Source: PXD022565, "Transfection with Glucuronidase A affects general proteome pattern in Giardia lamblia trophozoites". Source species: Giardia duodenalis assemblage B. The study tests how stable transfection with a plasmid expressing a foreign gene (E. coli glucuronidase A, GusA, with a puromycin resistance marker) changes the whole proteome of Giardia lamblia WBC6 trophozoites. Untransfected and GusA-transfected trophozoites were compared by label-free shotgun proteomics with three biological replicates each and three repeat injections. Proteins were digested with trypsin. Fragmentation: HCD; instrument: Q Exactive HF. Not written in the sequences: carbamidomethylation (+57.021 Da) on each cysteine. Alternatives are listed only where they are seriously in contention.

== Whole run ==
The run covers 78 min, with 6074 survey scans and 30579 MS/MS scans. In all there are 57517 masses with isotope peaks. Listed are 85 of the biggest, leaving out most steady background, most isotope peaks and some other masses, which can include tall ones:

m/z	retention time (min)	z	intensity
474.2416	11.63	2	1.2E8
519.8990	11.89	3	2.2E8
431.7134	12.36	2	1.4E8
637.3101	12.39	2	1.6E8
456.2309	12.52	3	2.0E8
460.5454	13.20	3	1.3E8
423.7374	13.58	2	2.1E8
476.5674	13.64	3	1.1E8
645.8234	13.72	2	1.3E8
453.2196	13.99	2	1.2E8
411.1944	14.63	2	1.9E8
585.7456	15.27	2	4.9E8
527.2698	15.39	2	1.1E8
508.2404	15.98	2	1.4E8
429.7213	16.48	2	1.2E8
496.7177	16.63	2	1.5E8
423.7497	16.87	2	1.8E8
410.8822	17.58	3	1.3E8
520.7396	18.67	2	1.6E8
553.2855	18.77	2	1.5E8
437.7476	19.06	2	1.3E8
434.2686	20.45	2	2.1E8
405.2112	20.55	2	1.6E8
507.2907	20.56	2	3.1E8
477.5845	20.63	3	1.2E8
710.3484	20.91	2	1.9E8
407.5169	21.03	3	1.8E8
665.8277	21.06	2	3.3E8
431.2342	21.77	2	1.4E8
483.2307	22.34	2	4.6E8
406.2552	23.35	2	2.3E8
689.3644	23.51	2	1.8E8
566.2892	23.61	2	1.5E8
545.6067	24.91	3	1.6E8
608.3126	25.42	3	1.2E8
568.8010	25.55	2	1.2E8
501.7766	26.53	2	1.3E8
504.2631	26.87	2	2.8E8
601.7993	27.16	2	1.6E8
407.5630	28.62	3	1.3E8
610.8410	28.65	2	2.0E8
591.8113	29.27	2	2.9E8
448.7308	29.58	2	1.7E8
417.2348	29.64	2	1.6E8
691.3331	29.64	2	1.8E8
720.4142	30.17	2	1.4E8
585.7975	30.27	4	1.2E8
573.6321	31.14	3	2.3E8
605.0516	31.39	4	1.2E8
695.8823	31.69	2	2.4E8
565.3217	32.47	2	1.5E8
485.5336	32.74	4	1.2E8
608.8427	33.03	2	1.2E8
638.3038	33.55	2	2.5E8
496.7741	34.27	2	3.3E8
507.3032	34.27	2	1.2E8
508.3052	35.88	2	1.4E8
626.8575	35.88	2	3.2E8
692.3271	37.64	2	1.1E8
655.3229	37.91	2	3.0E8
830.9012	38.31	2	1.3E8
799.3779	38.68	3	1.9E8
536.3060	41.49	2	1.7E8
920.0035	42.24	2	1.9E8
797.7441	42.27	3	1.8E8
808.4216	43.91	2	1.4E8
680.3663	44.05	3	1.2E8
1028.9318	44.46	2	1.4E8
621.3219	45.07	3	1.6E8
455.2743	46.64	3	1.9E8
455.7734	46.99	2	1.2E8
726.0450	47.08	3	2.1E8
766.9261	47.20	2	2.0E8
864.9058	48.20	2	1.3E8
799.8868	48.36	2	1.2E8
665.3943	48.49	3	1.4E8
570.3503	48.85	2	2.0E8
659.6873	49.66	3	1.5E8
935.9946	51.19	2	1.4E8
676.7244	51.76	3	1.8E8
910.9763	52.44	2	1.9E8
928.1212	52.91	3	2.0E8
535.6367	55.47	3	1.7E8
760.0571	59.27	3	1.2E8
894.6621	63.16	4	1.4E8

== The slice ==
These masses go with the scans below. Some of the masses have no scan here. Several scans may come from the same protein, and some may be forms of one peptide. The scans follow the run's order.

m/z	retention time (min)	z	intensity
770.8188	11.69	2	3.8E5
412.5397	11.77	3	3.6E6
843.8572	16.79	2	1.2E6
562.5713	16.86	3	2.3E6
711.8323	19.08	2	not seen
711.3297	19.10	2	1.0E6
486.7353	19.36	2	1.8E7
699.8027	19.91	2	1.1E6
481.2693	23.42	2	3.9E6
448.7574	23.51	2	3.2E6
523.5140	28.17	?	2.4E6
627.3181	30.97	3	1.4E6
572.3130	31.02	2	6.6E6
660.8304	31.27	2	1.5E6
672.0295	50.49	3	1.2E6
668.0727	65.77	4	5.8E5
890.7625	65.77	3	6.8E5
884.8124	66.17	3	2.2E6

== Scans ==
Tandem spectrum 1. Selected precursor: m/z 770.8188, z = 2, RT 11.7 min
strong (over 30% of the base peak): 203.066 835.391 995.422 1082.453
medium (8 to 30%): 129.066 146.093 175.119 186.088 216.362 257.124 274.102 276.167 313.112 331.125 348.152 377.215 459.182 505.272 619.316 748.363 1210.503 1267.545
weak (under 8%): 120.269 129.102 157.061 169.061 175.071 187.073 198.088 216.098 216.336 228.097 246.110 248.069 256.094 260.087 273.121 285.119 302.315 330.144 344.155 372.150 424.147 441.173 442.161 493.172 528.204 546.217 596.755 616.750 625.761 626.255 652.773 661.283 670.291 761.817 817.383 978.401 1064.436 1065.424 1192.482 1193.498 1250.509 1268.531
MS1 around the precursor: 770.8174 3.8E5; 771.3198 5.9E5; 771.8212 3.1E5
Candidate peptides:
1. SDAGQSCSENQTTR (confidence 0.99)
Fragment assignments: 1082.453 y9; 835.391 y7; 995.422 y8; 203.066 b2; 619.316 y5; 377.215 y3; 274.102 b3; 331.125 b4; 276.167 y2; 257.124 int(AGQ); 175.119 y1; 748.363 y6; 186.088 int(GQ); 1267.545 y11; 459.182 b5; 129.066 int(AG); 313.112 b4-H2O; 505.272 y4; 1210.503 y10; 625.761 y11-NH3(2+); 256.094 b3-H2O; 273.121 int(GQS); 441.173 b5-H2O; 1065.424 y9-NH3; 442.161 b5-NH3; 596.755 y10-H2O(2+); 216.098 int(QS); 1064.436 y9-H2O; 978.401 y8-NH3; 175.071 a2; 528.204 b6-H2O; 198.088 int(QS-H2O); 187.073 int(DA); 1250.509 y11-NH3; 246.110 a3; 248.069 int(SC); 546.217 b6; 817.383 y7-H2O; 372.150 int(ENQ); 344.155 int(NQT); 761.817 prec-H2O(2+)

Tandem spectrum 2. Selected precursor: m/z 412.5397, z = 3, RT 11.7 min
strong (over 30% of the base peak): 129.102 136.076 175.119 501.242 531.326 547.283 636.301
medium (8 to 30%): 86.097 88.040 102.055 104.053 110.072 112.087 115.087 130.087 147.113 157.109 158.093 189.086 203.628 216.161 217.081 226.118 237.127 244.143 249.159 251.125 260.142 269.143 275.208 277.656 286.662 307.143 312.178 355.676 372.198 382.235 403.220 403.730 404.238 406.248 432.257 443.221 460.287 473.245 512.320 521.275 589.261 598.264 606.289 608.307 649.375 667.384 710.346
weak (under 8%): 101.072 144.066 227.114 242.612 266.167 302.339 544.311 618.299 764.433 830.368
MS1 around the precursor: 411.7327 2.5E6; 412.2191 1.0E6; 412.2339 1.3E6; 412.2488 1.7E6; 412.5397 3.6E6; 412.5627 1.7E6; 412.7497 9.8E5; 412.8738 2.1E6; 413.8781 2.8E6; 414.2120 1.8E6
Candidate peptides:
1. SRQEVDDMKK (confidence 0.99)
Fragment assignments: 129.102 y1-H2O; 501.242 b4; 636.301 y5; 372.198 b3; 102.055 imm. E; 147.113 y1; 473.245 a4; 275.208 y2; 406.248 y3; 521.275 y4; 104.053 imm. M; 244.143 b2; 130.087 y1-NH3; 251.125 b4(2+); 88.040 imm. D; 112.087 imm. R-NH3; 203.628 y3(2+); 227.114 b2-NH3; 242.612 b4-NH3(2+); 830.368 b7; 101.072 imm. Q

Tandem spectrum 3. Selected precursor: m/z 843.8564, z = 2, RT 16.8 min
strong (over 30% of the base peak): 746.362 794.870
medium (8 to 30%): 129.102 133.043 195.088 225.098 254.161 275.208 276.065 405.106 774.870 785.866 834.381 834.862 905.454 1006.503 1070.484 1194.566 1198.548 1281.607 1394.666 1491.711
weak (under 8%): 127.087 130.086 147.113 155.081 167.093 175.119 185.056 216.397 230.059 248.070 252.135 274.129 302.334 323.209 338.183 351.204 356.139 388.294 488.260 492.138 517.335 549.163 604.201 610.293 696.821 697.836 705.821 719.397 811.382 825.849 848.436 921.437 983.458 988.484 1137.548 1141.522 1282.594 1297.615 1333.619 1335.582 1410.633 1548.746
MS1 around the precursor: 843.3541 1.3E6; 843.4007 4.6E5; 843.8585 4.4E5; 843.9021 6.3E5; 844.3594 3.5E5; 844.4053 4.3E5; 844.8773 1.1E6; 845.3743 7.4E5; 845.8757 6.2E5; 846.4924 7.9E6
Candidate peptides:
1. CDESGMTGESDEIKK via the M+1 peak (confidence 0.99)
Fragment assignments: 1006.503 y9; 276.065 b2; 405.106 b3; 905.454 y8; 1281.607 y12; 1194.566 y11; 129.102 y1-H2O; 275.208 y2; 133.043 a1; 1137.548 y10; 719.397 y6; 147.113 y1; 492.138 b4; 517.335 y4; 705.821 y13(2+); 130.086 y1-NH3; 388.294 y3; 1410.633 y13; 549.163 b5; 696.821 y13-H2O(2+); 848.436 y7; 988.484 y9-H2O; 248.070 a2

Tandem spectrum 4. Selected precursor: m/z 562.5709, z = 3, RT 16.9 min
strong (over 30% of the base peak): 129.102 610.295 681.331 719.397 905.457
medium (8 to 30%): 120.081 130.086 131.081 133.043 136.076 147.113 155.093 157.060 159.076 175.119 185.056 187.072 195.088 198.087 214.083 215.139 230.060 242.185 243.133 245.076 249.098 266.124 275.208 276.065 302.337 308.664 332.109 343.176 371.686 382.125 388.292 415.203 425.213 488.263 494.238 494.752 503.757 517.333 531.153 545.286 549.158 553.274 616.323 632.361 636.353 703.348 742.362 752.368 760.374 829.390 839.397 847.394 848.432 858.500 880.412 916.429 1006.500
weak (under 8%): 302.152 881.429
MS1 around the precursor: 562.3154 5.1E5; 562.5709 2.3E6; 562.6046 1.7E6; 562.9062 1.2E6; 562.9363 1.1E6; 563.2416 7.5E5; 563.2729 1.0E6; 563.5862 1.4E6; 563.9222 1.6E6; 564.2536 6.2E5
Candidate peptides:
1. CDESGMTGESDEIKK (confidence 0.99)
Fragment assignments: 129.102 y1-H2O; 905.457 y8; 719.397 y6; 147.113 y1; 133.043 a1; 1006.500 y9; 275.208 y2; 130.086 y1-NH3; 276.065 b2; 503.757 y9(2+); 549.158 b5; 531.153 b5-H2O; 848.432 y7; 632.361 y5; 517.333 y4; 332.109 int(DES); 494.752 y9-H2O(2+); 388.292 y3
Probable co-eluting peptide: HGPPVGASGSSAAGGASYR, 3+, precursor 562.60. Ions: 175.119 y1; 195.088 b2; 425.213 y3; 488.263 b5; 545.286 b6; 553.274 y5; 610.295 y6; 616.323 b7; 681.331 y7; 703.348 b8; 752.368 y8; 760.374 b9; 839.397 y9

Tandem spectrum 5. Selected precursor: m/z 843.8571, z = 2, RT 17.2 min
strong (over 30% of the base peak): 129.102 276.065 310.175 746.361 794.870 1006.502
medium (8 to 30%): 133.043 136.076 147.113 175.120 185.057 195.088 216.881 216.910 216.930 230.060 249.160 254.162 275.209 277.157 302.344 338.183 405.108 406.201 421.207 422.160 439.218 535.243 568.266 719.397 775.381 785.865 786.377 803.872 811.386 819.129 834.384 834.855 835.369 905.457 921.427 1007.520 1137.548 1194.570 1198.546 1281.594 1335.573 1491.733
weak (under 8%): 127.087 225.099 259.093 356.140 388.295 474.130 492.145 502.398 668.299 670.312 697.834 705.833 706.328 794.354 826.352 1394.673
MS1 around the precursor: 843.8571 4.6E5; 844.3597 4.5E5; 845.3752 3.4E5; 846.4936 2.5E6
Candidate peptides:
1. CDESGMTGESDEIKK via the M+1 peak (confidence 0.99)
Fragment assignments: 1006.502 y9; 129.102 y1-H2O; 276.065 b2; 405.108 b3; 1194.570 y11; 905.457 y8; 1281.594 y12; 834.855 prec-NH3(2+); 133.043 a1; 275.209 y2; 147.113 y1; 719.397 y6; 1137.548 y10; 492.145 b4; 388.295 y3; 705.833 y13(2+); 474.130 b4-H2O

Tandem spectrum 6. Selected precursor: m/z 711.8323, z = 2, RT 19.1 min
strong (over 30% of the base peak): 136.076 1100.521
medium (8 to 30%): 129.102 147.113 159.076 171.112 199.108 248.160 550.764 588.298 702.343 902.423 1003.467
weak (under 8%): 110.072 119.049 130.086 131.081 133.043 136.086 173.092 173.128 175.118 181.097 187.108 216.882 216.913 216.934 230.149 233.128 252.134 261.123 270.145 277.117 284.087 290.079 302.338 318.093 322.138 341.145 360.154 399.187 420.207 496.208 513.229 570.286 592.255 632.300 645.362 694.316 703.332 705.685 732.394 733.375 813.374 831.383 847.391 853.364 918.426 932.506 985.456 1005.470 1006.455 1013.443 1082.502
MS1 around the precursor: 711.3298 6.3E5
Candidate peptides:
1. SAYPTAENPAGDTK via the M+1 peak (confidence 0.99)
Fragment assignments: 136.076 imm. Y; 1100.521 y11; 550.764 y11(2+); 588.298 y6; 248.160 y2; 1003.467 y10; 902.423 y9; 129.102 y1-H2O; 702.343 y7; 171.112 int(PT-CO); 147.113 y1; 199.108 int(PT); 159.076 b2; 831.383 y8; 322.138 b3; 399.187 int(PTAE); 131.081 a2; 632.300 y12(2+); 420.207 y4; 513.229 int(PTAEN); 252.134 int(PTA-H2O); 181.097 int(PT-H2O); 130.086 y1-NH3; 341.145 int(ENP); 270.145 int(PTA); 1082.502 y11-H2O; 230.149 y2-H2O; 233.128 int(YP-CO); 570.286 y6-H2O; 173.092 int(TA); 261.123 int(YP); 985.456 y10-H2O; 813.374 y8-H2O

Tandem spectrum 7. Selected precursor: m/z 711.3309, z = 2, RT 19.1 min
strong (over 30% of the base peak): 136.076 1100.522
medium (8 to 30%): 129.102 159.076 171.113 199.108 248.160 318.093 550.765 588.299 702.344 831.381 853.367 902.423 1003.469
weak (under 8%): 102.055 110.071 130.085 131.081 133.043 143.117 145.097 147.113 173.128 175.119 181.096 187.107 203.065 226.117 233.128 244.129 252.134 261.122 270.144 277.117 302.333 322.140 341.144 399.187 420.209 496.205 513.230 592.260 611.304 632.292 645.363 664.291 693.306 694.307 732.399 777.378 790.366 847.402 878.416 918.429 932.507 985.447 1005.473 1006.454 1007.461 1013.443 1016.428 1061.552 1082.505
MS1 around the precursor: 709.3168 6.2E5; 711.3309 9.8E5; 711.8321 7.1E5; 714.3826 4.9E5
Candidate peptides:
1. SAYPTAENPAGDTK (confidence 0.99)
Fragment assignments: 136.076 imm. Y; 1100.522 y11; 550.765 y11(2+); 588.299 y6; 1003.469 y10; 902.423 y9; 248.160 y2; 129.102 y1-H2O; 702.344 y7; 831.381 y8; 199.108 int(PT); 171.113 int(PT-CO); 159.076 b2; 147.113 y1; 322.140 b3; 399.187 int(PTAE); 513.230 int(PTAEN); 131.081 a2; 341.144 int(ENP); 1082.505 y11-H2O; 632.292 y12(2+); 270.144 int(PTA); 252.134 int(PTA-H2O); 130.085 y1-NH3; 420.209 y4; 233.128 int(YP-CO); 181.096 int(PT-H2O); 226.117 int(PAG); 102.055 imm. E; 261.122 int(YP)

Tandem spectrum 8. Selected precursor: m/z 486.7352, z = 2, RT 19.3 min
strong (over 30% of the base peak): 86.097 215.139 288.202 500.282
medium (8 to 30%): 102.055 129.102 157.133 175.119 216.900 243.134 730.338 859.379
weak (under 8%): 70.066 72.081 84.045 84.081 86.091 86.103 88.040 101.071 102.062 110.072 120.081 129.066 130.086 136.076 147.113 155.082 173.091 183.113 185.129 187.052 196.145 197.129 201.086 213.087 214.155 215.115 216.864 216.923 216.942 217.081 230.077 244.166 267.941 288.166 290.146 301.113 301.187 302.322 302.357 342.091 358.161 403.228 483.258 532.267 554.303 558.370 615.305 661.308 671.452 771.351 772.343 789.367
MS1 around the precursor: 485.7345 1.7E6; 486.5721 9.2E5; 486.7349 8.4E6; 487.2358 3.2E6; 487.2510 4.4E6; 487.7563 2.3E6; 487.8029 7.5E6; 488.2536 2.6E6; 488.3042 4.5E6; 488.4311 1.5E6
Candidate peptides:
1. LEDDPDLR (confidence 0.99)
Fragment assignments: 86.097 imm. L/I; 288.202 y2; 215.139 a2; 500.282 y4; 243.134 b2; 730.338 y6; 175.119 y1; 102.055 imm. E; 859.379 y7; 615.305 y5; 70.066 imm. P; 213.087 int(DP); 403.228 y3; 84.045 imm. E-H2O; 358.161 b3; 483.258 y4-NH3; 88.040 imm. D

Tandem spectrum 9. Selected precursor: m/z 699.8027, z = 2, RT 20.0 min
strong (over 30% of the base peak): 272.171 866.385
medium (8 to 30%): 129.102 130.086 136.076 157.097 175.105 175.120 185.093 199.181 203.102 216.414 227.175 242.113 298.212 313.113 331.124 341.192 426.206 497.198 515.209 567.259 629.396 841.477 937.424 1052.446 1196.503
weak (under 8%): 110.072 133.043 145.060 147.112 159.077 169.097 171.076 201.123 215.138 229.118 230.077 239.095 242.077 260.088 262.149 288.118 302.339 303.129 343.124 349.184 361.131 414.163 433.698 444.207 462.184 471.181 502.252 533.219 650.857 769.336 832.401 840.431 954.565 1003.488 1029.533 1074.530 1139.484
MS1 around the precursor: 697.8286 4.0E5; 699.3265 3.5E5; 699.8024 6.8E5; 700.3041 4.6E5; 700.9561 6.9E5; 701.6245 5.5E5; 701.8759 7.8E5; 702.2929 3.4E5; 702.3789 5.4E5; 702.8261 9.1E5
Candidate peptides:
1. TTGSDAPAMSMSSR (confidence 0.99)
Fragment assignments: 866.385 y8; 1196.503 y12; 937.424 y9; 203.102 b2; 175.105 a2; 567.259 y5; 1052.446 y10; 331.124 int(GSDA); 515.209 b6-H2O; 185.093 b2-H2O; 242.113 b3-H2O; 175.120 y1; 769.336 y7; 1139.484 y11; 433.698 y8(2+); 159.077 int(TG); 260.088 int(GSD); 349.184 y3; 169.097 int(AP); 462.184 b5; 262.149 y2; 145.060 int(GS); 242.077 int(GSD-H2O); 533.219 b6

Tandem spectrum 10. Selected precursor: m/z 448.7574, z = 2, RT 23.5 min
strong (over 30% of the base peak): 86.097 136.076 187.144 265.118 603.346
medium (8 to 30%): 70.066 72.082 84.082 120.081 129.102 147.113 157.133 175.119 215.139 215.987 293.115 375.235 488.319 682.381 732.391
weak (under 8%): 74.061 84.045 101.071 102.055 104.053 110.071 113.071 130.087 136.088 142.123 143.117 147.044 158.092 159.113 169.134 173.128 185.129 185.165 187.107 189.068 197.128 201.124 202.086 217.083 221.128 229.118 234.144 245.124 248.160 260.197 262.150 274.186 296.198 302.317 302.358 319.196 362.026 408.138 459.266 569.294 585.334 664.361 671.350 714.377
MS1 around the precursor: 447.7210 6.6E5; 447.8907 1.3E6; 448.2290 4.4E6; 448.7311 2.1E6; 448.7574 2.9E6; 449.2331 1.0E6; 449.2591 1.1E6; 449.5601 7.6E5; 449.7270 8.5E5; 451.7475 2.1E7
Candidate peptides:
1. TIISYATK (confidence 0.99)
Fragment assignments: 136.076 imm. Y; 86.097 imm. L/I; 187.144 a2; 84.082 imm. K-NH3; 129.102 y1-H2O; 147.113 y1; 682.381 y6; 732.391 b7-H2O; 215.139 b2; 74.061 a1; 197.128 b2-H2O; 130.087 y1-NH3; 569.294 y5; 319.196 y3; 173.128 int(IS-CO); 248.160 y2; 201.124 int(IS); 664.361 y6-H2O
Probable co-eluting peptide: YEDLISR, 2+, precursor 448.23. Ions: 175.119 y1; 262.150 y2; 293.115 b2; 375.235 y3; 408.138 b3; 488.319 y4; 603.346 y5

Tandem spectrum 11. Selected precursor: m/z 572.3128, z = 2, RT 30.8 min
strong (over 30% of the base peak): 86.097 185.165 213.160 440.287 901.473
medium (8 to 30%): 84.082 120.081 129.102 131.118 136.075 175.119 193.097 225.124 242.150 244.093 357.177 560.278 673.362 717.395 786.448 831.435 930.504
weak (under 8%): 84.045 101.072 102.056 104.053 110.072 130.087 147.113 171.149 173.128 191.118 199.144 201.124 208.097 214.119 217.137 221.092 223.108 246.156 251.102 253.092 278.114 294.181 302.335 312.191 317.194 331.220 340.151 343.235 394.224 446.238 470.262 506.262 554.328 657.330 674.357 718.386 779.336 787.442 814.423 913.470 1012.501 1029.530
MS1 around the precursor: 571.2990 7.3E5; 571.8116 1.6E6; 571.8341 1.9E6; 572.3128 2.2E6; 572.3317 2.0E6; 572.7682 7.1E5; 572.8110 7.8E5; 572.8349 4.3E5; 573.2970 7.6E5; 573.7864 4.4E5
Candidate peptides:
1. LQDLLNEAAR via the M+1 peak (confidence 0.90)
2. GALDLIDDRR (confidence 0.05)
Fragment assignments, taking the likeliest candidate: 86.097 imm. L/I; 901.473 y8; 357.177 b3; 560.278 y5; 673.362 y6; 242.150 b2; 175.119 y1; 786.448 y7; 225.124 b2-NH3; 101.072 imm. Q; 317.194 y3; 84.045 imm. E-H2O; 506.262 y9-H2O(2+); 446.238 y4; 1012.501 y9-NH3; 102.056 imm. E; 470.262 b4; 1029.530 y9; 340.151 b3-NH3; 246.156 y2
Probable co-eluting peptide: LVVNYNPPVK, 2+, precursor 571.83. Ions: 147.113 y1; 213.160 b2; 343.235 y3; 440.287 y4; 554.328 y5; 717.395 y6; 831.435 y7; 930.504 y8

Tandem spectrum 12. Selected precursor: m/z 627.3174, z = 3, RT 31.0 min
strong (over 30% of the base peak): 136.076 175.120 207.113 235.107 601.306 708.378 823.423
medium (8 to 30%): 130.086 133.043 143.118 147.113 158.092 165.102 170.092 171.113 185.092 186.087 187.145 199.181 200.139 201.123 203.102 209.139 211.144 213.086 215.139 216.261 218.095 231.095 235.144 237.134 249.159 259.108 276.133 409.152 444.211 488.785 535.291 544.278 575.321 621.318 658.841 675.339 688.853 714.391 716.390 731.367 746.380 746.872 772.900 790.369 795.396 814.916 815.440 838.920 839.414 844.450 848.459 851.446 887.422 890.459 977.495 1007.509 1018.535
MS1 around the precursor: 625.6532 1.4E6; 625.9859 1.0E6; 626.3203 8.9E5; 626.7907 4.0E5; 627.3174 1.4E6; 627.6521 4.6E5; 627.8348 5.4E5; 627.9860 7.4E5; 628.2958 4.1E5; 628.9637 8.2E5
Candidate peptides:
1. SFTEVLNTHHLGPSGQR (confidence 0.99)
Fragment assignments: 207.113 a2; 823.423 y15(2+); 175.120 y1; 601.306 y6; 708.378 y13(2+); 235.107 b2; 658.841 y12(2+); 714.391 y7; 851.446 y8; 772.900 y14(2+); 158.092 y1-NH3; 544.278 y5; 814.916 y15-NH3(2+); 621.318 prec-H2O(3+)

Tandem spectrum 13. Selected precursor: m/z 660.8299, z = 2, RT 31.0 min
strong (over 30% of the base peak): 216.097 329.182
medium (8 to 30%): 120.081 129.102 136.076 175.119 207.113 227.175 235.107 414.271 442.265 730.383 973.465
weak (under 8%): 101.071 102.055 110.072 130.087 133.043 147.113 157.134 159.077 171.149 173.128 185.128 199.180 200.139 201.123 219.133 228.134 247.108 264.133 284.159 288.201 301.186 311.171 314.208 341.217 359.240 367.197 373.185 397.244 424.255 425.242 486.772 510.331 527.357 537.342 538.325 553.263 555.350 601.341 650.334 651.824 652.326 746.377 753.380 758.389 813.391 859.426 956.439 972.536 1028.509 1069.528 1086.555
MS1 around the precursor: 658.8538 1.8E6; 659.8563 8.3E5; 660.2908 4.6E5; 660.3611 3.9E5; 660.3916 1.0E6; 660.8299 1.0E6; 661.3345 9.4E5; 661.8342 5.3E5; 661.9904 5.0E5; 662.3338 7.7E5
Candidate peptides:
1. SFLNEENQALR (confidence 0.99)
Fragment assignments: 207.113 a2; 973.465 y8; 235.107 b2; 120.081 imm. F; 175.119 y1; 730.383 y6; 1086.555 y9; 859.426 y7; 601.341 y5; 652.326 prec-H2O(2+) M+1; 956.439 y8-NH3; 101.071 imm. Q; 288.201 y2; 651.824 prec-H2O(2+); 102.055 imm. E; 359.240 y3; 1069.528 y9-NH3

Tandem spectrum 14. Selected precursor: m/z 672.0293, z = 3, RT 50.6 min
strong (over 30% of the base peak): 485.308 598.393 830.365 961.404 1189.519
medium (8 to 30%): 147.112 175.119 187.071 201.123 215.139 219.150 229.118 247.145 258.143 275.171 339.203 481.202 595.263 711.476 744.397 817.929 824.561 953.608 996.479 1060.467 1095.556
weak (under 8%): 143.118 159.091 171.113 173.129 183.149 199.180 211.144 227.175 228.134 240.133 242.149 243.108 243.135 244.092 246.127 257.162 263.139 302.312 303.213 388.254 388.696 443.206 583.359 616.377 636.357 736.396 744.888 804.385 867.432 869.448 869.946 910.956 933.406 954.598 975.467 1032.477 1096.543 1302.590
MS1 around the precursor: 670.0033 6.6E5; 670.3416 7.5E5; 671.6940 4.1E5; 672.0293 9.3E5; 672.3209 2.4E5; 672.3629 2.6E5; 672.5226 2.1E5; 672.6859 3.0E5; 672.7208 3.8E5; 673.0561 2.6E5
Candidate peptides:
1. AATDRDAEMVELLIPLQK via the M+1 peak (confidence 0.99)
Fragment assignments: 485.308 y4; 961.404 b9; 830.365 b8; 1189.519 b11; 598.393 y5; 711.476 y6; 339.203 int(PLQ); 824.561 y7; 229.118 int(VE); 1060.467 b10; 258.143 y2-NH3; 275.171 y2; 953.608 y8; 187.071 int(DA); 595.263 b11(2+); 215.139 int(EL-CO); 201.123 int(VE-CO); 481.202 b9(2+); 147.112 y1; 211.144 int(IP); 1302.590 b12; 227.175 int(LL); 583.359 y10-H2O(2+); 1032.477 a10; 183.149 int(IP-CO); 257.162 y2-H2O; 933.406 a9; 199.180 int(LL-CO); 869.946 b16(2+); 243.135 int(EL); 388.254 y3; 242.149 int(LQ)

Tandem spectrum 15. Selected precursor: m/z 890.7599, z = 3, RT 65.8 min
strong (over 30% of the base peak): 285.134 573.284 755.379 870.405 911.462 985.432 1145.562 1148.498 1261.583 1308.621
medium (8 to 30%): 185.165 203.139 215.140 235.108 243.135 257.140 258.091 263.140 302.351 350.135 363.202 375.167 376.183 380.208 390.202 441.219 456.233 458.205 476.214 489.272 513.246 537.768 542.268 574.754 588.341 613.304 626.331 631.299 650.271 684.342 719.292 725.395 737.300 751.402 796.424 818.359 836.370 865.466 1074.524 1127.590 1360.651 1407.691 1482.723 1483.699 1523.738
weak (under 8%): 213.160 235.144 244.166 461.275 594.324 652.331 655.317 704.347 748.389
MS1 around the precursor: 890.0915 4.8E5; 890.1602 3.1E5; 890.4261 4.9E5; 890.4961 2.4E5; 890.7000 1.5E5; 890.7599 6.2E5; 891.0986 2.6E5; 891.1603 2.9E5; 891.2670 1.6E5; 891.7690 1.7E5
Candidate peptides:
1. HFLDLVADYAYVLYDDAAATHER via the M+2 peak (confidence 0.99)
Fragment assignments: 1148.498 y10; 1145.562 b10; 1261.583 y11; 911.462 b8; 985.432 y9; 870.405 y8; 755.379 y7; 1308.621 b11; 573.284 b10(2+); 285.134 b2; 725.395 b6; 684.342 y6; 613.304 y5; 1360.651 y12; 537.768 b9(2+); 1074.524 b9; 1407.691 b12; 626.331 b5; 257.140 a2; 489.272 int(FLDL); 542.268 y4; 363.202 b6(2+); 513.246 b4; 263.140 int(YV); 456.233 b8(2+); 441.219 y3; 380.208 b3-H2O; 185.165 int(LV-CO); 574.754 y10(2+); 376.183 int(FLD); 235.108 int(YA); 350.135 int(ADY); 631.299 y11(2+); 213.160 int(LV); 235.144 int(YV-CO); 704.347 b12(2+)

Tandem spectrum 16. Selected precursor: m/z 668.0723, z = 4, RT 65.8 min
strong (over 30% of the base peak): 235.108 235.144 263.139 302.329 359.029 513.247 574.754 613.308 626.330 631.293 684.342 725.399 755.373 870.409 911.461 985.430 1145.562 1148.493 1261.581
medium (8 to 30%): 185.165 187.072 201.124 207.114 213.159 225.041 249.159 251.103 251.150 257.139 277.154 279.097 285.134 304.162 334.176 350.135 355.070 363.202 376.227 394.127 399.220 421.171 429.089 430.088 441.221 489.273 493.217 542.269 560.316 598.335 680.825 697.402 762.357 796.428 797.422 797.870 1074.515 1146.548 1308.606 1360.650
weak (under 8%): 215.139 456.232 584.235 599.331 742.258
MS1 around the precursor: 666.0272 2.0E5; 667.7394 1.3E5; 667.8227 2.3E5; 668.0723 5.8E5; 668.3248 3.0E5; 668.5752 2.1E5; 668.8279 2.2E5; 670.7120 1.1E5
Candidate peptides:
1. HFLDLVADYAYVLYDDAAATHER via the M+1 peak (confidence 0.99)
Fragment assignments: 626.330 b5; 911.461 b8; 1148.493 y10; 985.430 y9; 1261.581 y11; 725.399 b6; 631.293 y11(2+); 235.144 int(YV-CO); 870.409 y8; 684.342 y6; 574.754 y10(2+); 513.247 b4; 613.308 y5; 755.373 y7; 263.139 int(YV); 235.108 int(YA); 1145.562 b10; 542.269 y4; 285.134 b2; 251.103 int(DY-CO); 207.114 int(YA-CO); 350.135 int(ADY); 334.176 int(AYV); 363.202 b6(2+); 185.165 int(LV-CO); 441.221 y3; 249.159 int(LY-CO); 213.159 int(LV); 796.428 b7; 279.097 int(DY); 680.825 y12(2+); 762.357 y13(2+); 1074.515 b9; 187.072 int(AD); 304.162 y2; 489.273 int(FLDL); 598.335 a5; 394.127 int(YDD); 421.171 int(ADYA); 399.220 int(DLVA); 257.139 a2; 1360.650 y12; 797.870 y14(2+); 493.217 y9(2+); 277.154 int(LY); 1308.606 b11; 697.402 a6; 456.232 b8(2+)

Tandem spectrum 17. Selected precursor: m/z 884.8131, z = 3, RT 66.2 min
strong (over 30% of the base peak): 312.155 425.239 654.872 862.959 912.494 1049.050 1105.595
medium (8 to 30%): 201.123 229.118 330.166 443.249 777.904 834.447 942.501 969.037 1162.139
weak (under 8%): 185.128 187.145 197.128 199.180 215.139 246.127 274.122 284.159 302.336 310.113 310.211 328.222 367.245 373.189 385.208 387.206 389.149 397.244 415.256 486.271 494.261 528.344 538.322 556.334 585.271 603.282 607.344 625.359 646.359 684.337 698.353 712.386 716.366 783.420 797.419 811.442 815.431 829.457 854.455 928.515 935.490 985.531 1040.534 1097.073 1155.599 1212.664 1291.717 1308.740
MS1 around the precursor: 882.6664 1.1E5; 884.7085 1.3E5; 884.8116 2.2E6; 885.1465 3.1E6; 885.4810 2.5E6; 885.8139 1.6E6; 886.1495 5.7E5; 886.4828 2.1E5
Candidate peptides:
1. DLTLICLVGIMDPLRPGVTNAVER (confidence 0.99)
Fragment assignments: 654.872 y12(2+); 1049.050 y19(2+); 862.959 y16(2+); 912.494 y17(2+); 1105.595 y20(2+); 312.155 b3-H2O; 425.239 b4-H2O; 330.166 b3; 969.037 y18(2+); 201.123 a2; 443.249 b4; 777.904 y14(2+); 229.118 b2; 1162.139 y21(2+); 942.501 y9; 834.447 y15(2+); 712.386 y13(2+); 1212.664 y22(2+); 215.139 int(LT); 556.334 b5; 274.122 int(IC); 387.206 int(LIC); 716.366 b6; 1040.534 y19-NH3(2+); 187.145 int(LT-CO); 698.353 b6-H2O; 1308.740 y12; 538.322 b5-H2O; 197.128 int(LT-H2O); 246.127 int(IC-CO); 829.457 b7; 1291.717 y12-NH3; 811.442 b7-H2O; 373.189 int(CLV); 367.245 int(PLR); 646.359 y12-NH3(2+); 310.211 int(LTL-H2O); 985.531 b9; 328.222 int(LTL); 415.256 a4; 486.271 int(ICLV); 1097.073 y20-NH3(2+); 928.515 b8

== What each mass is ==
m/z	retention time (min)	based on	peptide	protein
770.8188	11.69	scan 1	SDAGQSCSENQTTR	-
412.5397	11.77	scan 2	SRQEVDDMKK	-
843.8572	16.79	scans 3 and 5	CDESGMTGESDEIKK via the M+1 peak	Plasma membrane calcium-transporting ATPase 2 (A0A132NWG7)
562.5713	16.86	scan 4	CDESGMTGESDEIKK	Plasma membrane calcium-transporting ATPase 2 (A0A132NWG7)
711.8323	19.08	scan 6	SAYPTAENPAGDTK via the M+1 peak	-
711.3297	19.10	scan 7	SAYPTAENPAGDTK	-
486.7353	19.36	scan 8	LEDDPDLR	-
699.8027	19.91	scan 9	TTGSDAPAMSMSSR	-
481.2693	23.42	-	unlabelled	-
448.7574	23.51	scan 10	TIISYATK	Plasma membrane calcium-transporting ATPase 2 (A0A132NWG7)
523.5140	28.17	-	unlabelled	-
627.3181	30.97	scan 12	SFTEVLNTHHLGPSGQR	-
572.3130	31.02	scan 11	LQDLLNEAAR via the M+1 peak	-
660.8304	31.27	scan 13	SFLNEENQALR	-
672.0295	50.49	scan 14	AATDRDAEMVELLIPLQK via the M+1 peak	-
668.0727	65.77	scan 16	HFLDLVADYAYVLYDDAAATHER via the M+1 peak	-
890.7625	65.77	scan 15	HFLDLVADYAYVLYDDAAATHER via the M+2 peak	-
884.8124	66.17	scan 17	DLTLICLVGIMDPLRPGVTNAVER	Plasma membrane calcium-transporting ATPase 2 (A0A132NWG7)

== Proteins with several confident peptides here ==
- Scans 3, 4, 5, 10 and 17: 3 peptides of Plasma membrane calcium-transporting ATPase 2 (QR46_1583, A0A132NWG7). These scans cover residues 195-209, 586-593 and 638-661 of its 1099 residues.